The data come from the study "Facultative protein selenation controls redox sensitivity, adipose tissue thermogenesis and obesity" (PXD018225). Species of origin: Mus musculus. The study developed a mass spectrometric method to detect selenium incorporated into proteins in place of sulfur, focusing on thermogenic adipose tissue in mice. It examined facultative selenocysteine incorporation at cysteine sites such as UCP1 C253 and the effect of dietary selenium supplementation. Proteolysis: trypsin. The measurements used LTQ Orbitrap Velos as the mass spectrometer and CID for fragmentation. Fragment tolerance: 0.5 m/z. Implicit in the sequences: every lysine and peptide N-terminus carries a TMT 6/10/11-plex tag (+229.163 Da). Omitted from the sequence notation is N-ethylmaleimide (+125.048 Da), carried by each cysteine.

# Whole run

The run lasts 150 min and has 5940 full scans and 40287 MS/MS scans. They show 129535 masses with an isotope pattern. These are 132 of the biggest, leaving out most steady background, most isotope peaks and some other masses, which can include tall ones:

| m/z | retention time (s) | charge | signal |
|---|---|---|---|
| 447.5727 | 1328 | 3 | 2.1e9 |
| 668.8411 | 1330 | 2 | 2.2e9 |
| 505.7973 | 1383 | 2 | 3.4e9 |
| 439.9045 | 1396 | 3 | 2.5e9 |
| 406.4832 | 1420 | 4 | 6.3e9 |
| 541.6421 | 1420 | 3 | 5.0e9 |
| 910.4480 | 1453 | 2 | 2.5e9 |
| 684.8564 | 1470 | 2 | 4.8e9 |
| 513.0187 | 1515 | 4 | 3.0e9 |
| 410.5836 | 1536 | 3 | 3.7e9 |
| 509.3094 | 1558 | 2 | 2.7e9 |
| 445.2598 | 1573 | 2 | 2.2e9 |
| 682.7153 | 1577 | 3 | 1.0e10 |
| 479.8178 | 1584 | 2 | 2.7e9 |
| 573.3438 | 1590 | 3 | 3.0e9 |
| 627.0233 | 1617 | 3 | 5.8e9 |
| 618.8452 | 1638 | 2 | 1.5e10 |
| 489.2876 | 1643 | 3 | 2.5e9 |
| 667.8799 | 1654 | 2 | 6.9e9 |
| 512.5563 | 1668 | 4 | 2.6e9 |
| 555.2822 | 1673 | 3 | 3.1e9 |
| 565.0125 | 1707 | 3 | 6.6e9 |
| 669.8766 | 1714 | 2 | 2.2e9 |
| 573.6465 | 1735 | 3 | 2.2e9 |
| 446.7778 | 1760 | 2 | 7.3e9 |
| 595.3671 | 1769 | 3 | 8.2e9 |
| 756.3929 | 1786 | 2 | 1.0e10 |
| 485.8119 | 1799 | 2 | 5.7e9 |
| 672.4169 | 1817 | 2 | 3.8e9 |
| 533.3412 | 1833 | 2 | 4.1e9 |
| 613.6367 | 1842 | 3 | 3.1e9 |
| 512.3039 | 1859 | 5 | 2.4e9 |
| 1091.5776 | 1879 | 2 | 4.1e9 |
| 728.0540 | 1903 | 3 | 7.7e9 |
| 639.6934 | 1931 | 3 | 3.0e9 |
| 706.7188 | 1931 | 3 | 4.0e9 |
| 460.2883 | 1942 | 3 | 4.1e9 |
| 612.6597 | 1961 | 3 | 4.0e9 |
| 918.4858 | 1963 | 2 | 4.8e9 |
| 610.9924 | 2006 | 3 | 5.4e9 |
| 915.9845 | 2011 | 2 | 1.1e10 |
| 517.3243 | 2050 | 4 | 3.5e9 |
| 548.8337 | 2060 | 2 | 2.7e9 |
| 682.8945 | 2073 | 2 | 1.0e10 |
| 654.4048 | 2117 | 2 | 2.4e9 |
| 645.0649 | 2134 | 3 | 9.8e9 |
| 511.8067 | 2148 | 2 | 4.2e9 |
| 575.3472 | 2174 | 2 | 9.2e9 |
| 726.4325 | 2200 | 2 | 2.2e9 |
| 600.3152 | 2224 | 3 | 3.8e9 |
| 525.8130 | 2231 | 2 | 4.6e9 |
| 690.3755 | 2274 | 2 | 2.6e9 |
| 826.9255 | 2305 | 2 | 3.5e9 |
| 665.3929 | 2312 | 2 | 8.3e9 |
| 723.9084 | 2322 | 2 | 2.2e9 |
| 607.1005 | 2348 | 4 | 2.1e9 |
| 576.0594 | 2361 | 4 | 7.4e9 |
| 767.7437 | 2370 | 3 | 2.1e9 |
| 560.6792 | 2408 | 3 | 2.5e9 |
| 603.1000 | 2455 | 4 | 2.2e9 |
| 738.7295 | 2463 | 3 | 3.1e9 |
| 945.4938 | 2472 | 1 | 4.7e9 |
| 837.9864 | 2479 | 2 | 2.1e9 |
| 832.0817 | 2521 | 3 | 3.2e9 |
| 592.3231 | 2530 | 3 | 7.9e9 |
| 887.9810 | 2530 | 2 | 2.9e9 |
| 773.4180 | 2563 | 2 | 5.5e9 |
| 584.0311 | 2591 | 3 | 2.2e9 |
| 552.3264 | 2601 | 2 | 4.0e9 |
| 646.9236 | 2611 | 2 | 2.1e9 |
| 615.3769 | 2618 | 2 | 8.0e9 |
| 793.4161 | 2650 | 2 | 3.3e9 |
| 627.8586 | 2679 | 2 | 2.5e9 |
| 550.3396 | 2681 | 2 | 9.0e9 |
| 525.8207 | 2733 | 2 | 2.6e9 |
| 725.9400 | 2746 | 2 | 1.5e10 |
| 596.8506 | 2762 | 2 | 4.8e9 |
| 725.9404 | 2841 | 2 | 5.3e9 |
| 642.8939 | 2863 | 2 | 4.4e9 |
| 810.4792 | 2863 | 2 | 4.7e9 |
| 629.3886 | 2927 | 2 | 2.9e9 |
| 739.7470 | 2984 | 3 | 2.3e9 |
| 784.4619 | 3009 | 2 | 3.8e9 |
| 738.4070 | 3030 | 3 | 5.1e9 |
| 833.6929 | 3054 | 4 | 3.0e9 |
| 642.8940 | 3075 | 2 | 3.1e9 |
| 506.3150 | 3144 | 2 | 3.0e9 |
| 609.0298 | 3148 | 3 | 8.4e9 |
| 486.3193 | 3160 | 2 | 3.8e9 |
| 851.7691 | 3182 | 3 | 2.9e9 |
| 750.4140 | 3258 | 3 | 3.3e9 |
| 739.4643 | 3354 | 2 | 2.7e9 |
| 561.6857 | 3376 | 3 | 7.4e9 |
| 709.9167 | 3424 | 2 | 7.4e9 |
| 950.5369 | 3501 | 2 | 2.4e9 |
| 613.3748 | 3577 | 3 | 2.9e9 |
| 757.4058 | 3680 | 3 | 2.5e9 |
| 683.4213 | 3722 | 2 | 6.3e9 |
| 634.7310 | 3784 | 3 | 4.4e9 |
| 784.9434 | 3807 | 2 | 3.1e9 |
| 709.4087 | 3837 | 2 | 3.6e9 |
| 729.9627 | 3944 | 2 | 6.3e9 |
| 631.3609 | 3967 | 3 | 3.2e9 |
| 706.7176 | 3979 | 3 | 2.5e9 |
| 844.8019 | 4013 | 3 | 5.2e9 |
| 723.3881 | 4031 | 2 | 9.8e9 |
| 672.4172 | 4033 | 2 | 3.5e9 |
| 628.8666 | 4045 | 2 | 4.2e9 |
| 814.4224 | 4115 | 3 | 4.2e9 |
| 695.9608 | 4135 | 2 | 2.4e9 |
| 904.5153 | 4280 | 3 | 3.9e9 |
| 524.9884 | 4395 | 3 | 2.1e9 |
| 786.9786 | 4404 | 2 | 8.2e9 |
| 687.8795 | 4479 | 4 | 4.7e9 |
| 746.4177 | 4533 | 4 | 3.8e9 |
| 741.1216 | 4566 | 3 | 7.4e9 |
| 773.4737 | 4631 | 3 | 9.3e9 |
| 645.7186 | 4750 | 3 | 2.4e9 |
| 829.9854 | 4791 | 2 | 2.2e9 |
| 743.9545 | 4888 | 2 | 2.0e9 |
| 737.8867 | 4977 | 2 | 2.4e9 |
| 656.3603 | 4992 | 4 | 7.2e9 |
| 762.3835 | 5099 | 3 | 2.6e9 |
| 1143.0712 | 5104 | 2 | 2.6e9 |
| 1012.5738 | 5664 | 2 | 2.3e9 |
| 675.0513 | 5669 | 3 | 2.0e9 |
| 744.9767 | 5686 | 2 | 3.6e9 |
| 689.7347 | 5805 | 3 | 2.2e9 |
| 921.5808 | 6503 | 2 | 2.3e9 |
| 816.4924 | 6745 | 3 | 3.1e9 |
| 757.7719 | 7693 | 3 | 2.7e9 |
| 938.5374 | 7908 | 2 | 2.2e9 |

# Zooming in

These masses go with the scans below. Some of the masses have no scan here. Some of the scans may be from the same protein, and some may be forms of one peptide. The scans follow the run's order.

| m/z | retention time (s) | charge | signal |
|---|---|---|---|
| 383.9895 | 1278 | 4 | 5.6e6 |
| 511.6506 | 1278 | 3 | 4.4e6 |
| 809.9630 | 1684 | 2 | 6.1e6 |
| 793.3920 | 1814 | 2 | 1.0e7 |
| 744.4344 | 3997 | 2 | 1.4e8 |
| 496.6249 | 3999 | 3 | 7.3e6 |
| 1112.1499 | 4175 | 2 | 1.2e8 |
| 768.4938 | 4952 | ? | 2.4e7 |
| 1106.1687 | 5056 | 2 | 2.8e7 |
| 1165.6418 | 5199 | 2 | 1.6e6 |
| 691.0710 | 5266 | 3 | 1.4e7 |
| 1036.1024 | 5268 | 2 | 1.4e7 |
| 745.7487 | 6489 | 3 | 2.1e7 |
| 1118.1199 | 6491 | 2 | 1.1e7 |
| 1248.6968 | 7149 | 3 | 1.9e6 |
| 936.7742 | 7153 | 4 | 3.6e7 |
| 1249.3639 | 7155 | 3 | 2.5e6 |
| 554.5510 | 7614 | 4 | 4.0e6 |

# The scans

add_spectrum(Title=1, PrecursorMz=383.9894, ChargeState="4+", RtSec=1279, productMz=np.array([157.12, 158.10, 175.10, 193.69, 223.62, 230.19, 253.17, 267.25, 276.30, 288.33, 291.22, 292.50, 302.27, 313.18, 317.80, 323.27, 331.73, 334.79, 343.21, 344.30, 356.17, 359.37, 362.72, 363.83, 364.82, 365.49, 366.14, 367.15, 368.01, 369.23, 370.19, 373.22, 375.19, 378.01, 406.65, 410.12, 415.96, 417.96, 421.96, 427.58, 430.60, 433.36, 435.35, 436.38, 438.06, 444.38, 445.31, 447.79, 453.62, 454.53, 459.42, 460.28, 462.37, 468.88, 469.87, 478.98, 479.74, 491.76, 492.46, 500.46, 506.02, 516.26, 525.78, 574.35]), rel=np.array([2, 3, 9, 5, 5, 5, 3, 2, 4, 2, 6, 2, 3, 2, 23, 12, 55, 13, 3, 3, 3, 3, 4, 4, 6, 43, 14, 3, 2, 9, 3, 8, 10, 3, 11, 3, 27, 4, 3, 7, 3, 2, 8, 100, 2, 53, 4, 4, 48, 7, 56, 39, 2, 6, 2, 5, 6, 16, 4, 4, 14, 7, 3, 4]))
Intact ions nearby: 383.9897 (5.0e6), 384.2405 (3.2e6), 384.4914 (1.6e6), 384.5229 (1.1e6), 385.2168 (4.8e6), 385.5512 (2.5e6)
Candidates:
- RFEPEKLR	strong, 90%
Protein: Calponin-1 (Cnn1, Q08091)
Fragment annotation:
175.10 y1
323.27 y3²⁺
331.73 b3²⁺
415.96 b6³⁺
436.38 y5²⁺
453.62 b7³⁺
491.76 y6-H2O²⁺

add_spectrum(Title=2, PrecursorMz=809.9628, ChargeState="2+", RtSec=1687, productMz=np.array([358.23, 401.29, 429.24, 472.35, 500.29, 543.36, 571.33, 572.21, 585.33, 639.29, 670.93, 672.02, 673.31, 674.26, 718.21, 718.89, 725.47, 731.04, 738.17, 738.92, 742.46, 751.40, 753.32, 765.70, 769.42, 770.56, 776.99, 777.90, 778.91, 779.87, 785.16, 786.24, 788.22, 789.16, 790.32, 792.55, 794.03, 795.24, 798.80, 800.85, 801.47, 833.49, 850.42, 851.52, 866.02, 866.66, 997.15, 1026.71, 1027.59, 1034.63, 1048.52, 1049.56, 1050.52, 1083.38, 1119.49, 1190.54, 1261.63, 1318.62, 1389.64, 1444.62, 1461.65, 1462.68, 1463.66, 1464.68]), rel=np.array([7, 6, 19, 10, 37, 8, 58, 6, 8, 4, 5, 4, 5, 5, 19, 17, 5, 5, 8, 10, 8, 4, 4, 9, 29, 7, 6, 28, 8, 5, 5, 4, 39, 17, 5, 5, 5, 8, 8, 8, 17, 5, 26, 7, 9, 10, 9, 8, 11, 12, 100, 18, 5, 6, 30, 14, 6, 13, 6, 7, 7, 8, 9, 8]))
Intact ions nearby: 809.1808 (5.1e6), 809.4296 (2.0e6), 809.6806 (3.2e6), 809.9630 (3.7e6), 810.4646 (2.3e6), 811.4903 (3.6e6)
Candidates:
- AGAAAPTPPAPELAR	very strong, 99%
Protein: Xyloside xylosyltransferase 1 (Xxylt1, Q3U4G3)
Fragment annotation:
358.23 b2
401.29 a3
429.24 b3
472.35 a4
500.29 b4
543.36 a5
571.33 b5
572.21 b5 isotope
585.33 y5
639.29 y6-NH3
751.40 b7-H2O
753.32 y7
769.42 b7
770.56 b7 isotope
800.85 prec-H2O²⁺
833.49 y8-NH3
850.42 y8
851.52 y8 isotope
1034.63 b10
1048.52 y10
1049.56 y10 isotope
1119.49 y11
1190.54 y12
1261.63 y13
1318.62 y14
1444.62 b14

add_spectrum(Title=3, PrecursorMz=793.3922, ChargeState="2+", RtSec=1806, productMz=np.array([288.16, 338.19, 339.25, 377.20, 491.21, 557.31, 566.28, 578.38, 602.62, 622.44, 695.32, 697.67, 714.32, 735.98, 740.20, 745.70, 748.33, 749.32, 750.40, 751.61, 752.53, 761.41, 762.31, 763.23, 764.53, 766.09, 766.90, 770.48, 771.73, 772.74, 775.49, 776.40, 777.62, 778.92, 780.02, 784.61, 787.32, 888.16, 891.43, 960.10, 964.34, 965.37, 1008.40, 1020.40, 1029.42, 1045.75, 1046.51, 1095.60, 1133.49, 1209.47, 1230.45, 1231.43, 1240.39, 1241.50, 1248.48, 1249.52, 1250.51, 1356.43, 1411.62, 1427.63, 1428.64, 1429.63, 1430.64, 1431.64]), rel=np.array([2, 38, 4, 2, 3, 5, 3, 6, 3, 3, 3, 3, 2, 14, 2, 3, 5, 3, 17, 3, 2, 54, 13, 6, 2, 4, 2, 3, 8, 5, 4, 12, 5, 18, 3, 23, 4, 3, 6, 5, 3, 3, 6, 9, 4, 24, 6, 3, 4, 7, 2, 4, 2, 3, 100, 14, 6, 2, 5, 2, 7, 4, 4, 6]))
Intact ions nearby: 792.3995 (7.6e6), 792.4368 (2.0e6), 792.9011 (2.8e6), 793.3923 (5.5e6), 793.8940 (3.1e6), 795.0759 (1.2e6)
Candidates:
- FNSPSEELDYR	very strong, 99%
Protein: Transforming acidic coiled-coil-containing protein 2 (Tacc2, Q9JJG0)
Fragment annotation:
338.19 y2
377.20 b1
491.21 b2
566.28 y4
578.38 b3
695.32 y5
784.61 prec-H2O²⁺
891.43 b6
1008.40 y8
1020.40 b7
1133.49 b8
1209.47 y10
1230.45 b9-H2O
1231.43 b9-NH3
1248.48 b9
1249.52 b9 isotope
1411.62 b10

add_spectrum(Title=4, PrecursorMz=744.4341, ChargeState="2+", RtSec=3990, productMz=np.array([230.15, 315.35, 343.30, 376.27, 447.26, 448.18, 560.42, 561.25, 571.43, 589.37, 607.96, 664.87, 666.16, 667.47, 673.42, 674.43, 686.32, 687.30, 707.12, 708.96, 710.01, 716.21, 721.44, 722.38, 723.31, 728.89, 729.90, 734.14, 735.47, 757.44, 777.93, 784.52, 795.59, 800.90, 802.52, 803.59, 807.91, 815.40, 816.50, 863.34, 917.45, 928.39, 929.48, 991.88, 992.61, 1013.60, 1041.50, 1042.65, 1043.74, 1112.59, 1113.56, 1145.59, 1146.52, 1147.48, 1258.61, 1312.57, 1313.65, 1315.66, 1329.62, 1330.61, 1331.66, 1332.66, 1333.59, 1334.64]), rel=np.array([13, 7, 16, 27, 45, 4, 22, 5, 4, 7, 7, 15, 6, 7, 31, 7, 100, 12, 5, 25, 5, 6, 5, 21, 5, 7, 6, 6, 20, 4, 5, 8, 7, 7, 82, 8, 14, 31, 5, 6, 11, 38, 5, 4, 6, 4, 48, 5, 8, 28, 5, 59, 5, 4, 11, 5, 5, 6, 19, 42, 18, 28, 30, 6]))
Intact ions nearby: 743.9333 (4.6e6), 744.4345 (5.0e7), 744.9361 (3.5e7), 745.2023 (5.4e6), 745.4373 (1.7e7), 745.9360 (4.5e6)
Candidates:
- ICDELIAK	very strong, 99%
Protein: Transforming acidic coiled-coil-containing protein 1 (Tacc1, Q6Y685) (or a close relative)
Fragment annotation:
315.35 a1
343.30 b1
376.27 y1
447.26 y2
448.18 y2 isotope
560.42 y3
561.25 y3 isotope
571.43 b2
673.42 y4
674.43 y4 isotope
686.32 b3
687.30 b3 isotope
735.47 prec-H2O²⁺
784.52 y5-H2O
802.52 y5
803.59 y5 isotope
815.40 b4
816.50 b4 isotope
917.45 y6
928.39 b5
929.48 b5 isotope
1013.60 a6
1041.50 b6
1042.65 b6 isotope
1112.59 b7
1113.56 b7 isotope
1145.59 y7
1146.52 y7 isotope

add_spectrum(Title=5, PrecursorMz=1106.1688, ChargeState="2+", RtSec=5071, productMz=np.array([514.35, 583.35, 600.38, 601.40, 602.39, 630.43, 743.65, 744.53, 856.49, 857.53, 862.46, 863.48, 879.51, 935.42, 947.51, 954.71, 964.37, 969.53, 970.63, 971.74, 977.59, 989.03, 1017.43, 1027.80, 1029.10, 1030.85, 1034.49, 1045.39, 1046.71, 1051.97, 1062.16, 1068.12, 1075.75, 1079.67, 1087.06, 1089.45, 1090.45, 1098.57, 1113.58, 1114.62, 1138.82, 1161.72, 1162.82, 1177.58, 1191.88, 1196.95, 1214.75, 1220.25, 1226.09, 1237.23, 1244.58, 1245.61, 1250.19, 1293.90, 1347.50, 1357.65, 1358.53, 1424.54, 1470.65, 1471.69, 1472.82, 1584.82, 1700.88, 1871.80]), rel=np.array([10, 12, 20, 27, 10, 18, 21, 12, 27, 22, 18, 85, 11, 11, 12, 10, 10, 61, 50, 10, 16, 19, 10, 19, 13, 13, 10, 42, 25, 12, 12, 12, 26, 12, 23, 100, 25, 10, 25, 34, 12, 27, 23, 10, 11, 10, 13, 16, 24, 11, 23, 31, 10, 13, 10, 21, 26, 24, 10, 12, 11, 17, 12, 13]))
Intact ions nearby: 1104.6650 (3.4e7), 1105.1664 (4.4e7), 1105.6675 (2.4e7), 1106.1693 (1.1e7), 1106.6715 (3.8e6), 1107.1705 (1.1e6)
Candidates: unidentified

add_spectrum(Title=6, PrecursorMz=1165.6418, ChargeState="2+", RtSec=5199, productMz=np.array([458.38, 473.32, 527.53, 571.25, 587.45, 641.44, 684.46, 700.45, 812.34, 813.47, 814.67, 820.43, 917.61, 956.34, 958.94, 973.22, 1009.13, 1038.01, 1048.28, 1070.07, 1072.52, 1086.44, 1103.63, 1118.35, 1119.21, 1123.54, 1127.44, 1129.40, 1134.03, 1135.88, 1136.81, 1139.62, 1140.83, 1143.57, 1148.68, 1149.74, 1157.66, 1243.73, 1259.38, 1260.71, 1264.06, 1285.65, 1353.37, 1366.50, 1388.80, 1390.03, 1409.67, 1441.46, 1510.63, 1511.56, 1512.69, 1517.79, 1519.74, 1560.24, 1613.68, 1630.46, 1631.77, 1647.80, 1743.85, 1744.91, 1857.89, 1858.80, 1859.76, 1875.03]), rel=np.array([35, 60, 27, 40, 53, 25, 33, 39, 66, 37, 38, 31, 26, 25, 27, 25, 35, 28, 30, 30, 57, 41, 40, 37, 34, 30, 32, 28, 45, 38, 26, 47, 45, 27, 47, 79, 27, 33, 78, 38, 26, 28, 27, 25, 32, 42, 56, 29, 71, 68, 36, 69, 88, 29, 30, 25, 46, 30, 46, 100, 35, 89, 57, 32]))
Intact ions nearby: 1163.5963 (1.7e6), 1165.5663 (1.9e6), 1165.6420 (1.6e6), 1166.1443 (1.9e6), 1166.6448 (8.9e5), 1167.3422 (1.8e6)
Candidates:
- CIIQMQGNSTSIINPK	very strong, 99%
Protein: Kinesin-like protein KIF1B (Kif1b, Q60575)
Fragment annotation:
458.38 b1
473.32 y2
571.25 b2
587.45 y3
684.46 b3
700.45 y4
812.34 b4
1517.79 b11
1743.85 b13
1857.89 b14

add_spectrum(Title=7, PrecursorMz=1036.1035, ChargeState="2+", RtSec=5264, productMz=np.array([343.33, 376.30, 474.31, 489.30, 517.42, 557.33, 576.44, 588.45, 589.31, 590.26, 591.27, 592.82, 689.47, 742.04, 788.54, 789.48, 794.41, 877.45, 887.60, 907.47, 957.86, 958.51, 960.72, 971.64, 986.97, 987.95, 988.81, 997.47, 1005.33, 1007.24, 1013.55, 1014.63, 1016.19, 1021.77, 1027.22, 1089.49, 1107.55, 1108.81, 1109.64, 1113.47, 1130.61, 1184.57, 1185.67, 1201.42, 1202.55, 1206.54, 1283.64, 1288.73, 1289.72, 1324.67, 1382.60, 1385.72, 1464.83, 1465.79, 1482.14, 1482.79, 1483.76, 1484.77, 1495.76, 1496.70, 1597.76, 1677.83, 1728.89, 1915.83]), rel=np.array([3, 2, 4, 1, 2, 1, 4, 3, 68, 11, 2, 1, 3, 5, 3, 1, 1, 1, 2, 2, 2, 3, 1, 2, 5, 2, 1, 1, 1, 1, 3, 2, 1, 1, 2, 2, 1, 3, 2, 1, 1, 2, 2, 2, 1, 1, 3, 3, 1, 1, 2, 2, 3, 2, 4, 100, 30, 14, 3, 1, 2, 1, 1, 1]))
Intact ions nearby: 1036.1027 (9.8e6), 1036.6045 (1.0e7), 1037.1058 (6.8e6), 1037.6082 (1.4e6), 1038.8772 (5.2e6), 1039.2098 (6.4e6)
Candidates:
- LMDPPSNEAVVLSIK	very strong, 99%
Protein: ATP-dependent DNA/RNA helicase DHX36 (Dhx36, Q8VHK9)
Fragment annotation:
343.33 b1
376.30 y1
474.31 b2
576.44 y3
589.31 b3
590.26 b3 isotope
689.47 y4
742.04 y12²⁺
788.54 y5
789.48 y5 isotope
887.60 y6
958.51 y7
1027.22 prec-H2O²⁺
1184.57 b9
1283.64 b10
1288.73 y10
1289.72 y10 isotope
1382.60 b11
1464.83 y12-H2O
1482.79 y12
1483.76 y12 isotope
1495.76 b12
1496.70 b12 isotope
1597.76 y13

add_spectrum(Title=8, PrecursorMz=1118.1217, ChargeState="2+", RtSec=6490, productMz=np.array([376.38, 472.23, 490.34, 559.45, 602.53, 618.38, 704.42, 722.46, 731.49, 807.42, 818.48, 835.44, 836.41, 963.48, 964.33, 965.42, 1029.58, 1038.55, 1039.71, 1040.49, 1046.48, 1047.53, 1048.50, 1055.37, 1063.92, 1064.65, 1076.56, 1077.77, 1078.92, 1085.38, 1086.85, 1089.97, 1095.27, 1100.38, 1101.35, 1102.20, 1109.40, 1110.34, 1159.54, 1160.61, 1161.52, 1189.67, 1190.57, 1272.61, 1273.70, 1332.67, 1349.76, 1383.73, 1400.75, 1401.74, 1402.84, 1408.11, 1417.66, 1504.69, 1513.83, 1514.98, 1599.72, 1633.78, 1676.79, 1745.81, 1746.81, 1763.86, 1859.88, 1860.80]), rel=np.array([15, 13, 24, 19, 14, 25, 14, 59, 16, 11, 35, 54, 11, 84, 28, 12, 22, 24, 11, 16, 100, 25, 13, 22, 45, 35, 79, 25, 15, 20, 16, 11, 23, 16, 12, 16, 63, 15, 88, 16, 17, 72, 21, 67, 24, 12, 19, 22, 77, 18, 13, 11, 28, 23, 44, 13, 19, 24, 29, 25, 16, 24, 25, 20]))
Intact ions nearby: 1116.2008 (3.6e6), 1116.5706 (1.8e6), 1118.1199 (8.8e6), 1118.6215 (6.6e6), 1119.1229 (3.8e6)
Candidates:
- NQSYLQLLCSLQNK	very strong, 99%
Protein: Outer kinetochore KNL1 complex subunit ZWINT (Zwint, Q9CQU5)
Fragment annotation:
376.38 y1
472.23 b2
490.34 y2
618.38 y3
704.42 b4-H2O
722.46 b4
731.49 y4
807.42 a5
818.48 y5
835.44 b5
836.41 b5 isotope
963.48 b6
964.33 b6 isotope
1029.58 y6-NH3
1046.48 y6
1047.53 y6 isotope
1076.56 b7
1109.40 prec-H2O²⁺
1159.54 y7
1160.61 y7 isotope
1189.67 b8
1190.57 b8 isotope
1272.61 y8
1273.70 y8 isotope
1383.73 y9-NH3
1400.75 y9
1401.74 y9 isotope
1417.66 b9
1504.69 b10
1513.83 y10
1514.98 y10 isotope
1599.72 b11-H2O
1676.79 y11
1745.81 b12
1746.81 b12 isotope
1763.86 y12
1859.88 b13
1860.80 b13 isotope

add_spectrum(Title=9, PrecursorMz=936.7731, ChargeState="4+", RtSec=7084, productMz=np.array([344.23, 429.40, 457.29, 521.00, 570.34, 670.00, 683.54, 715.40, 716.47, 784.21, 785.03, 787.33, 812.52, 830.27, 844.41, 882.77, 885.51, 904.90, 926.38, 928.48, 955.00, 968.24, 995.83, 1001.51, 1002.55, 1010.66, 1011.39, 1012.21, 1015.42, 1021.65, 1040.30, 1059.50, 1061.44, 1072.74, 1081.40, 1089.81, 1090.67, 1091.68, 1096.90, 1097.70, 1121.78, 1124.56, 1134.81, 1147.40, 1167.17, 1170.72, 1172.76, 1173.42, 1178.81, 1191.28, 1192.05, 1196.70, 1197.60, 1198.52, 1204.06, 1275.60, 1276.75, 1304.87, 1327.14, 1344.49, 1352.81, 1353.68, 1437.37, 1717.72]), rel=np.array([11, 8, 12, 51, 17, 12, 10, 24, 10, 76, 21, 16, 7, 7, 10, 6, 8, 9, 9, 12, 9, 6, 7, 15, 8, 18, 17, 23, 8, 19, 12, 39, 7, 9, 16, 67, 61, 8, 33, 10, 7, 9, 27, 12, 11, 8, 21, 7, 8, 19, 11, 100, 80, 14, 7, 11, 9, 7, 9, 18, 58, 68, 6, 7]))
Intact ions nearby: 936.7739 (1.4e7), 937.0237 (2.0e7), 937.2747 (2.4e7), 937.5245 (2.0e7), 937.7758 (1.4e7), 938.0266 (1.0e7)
Candidates:
- NLILKPGGSLDGMDMLQNFLQREPNQK	very strong, 99%
Protein: Neurolysin, mitochondrial (Nln, Q91YP2)
Fragment annotation:
344.23 b1
429.40 a2
457.29 b2
521.00 b5²⁺
570.34 b3
670.00 b9²⁺
683.54 b4
715.40 y4
716.47 y4 isotope
784.21 b11²⁺
812.52 b12²⁺
844.41 y5
995.83 y14²⁺
1001.51 b15²⁺
1010.66 b23³⁺
1021.65 y23³⁺
1061.44 y15²⁺
1089.81 y16²⁺
1096.90 y25³⁺
1121.78 b17²⁺
1147.40 y17²⁺
1178.81 b18²⁺
1204.06 y18²⁺
1275.60 y20²⁺
1352.81 y22²⁺

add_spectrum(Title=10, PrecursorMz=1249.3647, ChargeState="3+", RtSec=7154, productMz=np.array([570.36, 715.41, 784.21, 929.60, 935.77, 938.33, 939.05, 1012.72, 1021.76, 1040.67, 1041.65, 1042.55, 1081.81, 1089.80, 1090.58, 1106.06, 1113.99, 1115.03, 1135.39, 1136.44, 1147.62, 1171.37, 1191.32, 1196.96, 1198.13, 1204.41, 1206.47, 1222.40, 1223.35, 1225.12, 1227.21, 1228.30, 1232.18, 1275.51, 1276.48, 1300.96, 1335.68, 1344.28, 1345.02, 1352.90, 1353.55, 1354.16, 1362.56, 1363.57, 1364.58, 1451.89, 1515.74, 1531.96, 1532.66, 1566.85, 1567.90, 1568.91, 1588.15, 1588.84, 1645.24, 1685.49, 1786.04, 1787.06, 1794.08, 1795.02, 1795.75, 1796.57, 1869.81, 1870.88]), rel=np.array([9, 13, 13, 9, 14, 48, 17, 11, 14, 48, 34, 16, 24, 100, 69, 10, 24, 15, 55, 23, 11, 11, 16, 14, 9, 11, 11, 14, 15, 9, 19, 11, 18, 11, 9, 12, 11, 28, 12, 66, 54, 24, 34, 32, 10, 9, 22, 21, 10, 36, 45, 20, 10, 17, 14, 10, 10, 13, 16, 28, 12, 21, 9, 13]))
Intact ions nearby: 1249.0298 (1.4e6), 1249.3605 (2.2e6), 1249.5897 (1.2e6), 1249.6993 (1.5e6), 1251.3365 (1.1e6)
Candidates:
- NLILKPGGSLDGMDMLQNFLQREPNQK as its M+2 isotope	very weak, 35%
- NLILKPGGSLDGMDMLQN(deam)FLQREPNQK as its M+1 isotope	very weak, 20%
- NLILKPGGSLDGMDMLQ(deam)NFLQREPNQK as its M+1 isotope	very weak, 15%
- NLILKPGGSLDGMDMLQNFLQ(deam)REPNQK as its M+1 isotope	very weak, 15%
- none of these	very weak, 15%
A deamidated peptide is hard to tell from a heavier isotope of the unmodified one.
Protein: Neurolysin, mitochondrial (Nln, Q91YP2), if the peptide is right
Fragment annotation (best match):
570.36 b3
715.41 y4
784.21 b11²⁺
935.77 b14²⁺
938.33 y13²⁺
1012.72 a5
1040.67 b5
1041.65 b5 isotope
1089.80 y16²⁺
1275.51 y20²⁺
1352.90 y22²⁺
1451.89 b10
1515.74 b23²⁺
1566.85 b11
1588.15 y24²⁺

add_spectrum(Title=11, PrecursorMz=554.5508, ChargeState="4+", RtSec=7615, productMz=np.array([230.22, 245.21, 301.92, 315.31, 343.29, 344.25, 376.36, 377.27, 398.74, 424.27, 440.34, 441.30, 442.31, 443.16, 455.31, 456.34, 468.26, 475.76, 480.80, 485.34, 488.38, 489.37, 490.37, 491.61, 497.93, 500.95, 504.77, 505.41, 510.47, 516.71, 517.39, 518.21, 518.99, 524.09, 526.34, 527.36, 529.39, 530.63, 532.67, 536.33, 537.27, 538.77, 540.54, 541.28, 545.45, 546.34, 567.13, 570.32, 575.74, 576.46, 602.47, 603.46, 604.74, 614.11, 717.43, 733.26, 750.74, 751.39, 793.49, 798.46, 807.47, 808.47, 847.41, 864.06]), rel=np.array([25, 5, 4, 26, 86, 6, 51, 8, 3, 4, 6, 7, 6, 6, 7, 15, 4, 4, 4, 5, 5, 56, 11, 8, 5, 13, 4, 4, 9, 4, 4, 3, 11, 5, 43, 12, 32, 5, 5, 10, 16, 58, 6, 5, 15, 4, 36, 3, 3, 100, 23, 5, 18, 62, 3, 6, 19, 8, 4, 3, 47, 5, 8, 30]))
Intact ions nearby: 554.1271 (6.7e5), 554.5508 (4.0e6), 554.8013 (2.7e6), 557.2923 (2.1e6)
Candidates:
- YEIDNDLMEFNILK	moderate, 75%
- none of these	very weak, 25%
Protein: Tripartite motif-containing protein 42 (Trim42, Q9D2H5), if the peptide is right
Fragment annotation:
376.36 y1
377.27 y1 isotope
489.37 y2
490.37 y2 isotope
602.47 y3
603.46 y3 isotope
750.74 b10²⁺
807.47 b11²⁺
864.06 b12²⁺

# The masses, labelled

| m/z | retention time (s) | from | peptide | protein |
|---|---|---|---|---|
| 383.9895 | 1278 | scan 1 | RFEPEKLR | Cnn1 |
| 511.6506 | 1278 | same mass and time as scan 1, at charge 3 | RFEPEKLR | Cnn1 |
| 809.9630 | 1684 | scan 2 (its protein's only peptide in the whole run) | AGAAAPTPPAPELAR | Xxylt1 (rests on one peptide) |
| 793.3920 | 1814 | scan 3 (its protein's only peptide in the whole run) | FNSPSEELDYR | Tacc2 (rests on one peptide) |
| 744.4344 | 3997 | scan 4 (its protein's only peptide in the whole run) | ICDELIAK | Tacc1 (or a close relative) (rests on one peptide) |
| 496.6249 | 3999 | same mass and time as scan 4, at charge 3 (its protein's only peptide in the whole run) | ICDELIAK | Tacc1 (or a close relative) (rests on one peptide) |
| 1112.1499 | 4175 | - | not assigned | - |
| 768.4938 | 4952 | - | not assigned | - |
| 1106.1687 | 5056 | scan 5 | not assigned | - |
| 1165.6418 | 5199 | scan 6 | CIIQMQGNSTSIINPK | Kif1b |
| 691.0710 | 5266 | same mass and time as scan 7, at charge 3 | LMDPPSNEAVVLSIK | Dhx36 |
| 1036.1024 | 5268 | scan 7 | LMDPPSNEAVVLSIK | Dhx36 |
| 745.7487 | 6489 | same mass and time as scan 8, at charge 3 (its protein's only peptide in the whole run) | NQSYLQLLCSLQNK | Zwint (rests on one peptide) |
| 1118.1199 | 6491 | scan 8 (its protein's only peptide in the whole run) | NQSYLQLLCSLQNK | Zwint (rests on one peptide) |
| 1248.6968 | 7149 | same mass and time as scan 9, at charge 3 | NLILKPGGSLDGMDMLQNFLQREPNQK | Nln |
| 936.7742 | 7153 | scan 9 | NLILKPGGSLDGMDMLQNFLQREPNQK | Nln |
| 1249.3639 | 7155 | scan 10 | NLILKPGGSLDGMDMLQNFLQREPNQK as its M+2 isotope (only a guess) | Nln, if the peptide is right |
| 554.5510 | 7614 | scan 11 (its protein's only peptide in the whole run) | YEIDNDLMEFNILK (uncertain) | Trim42, if the peptide is right (rests on one peptide) |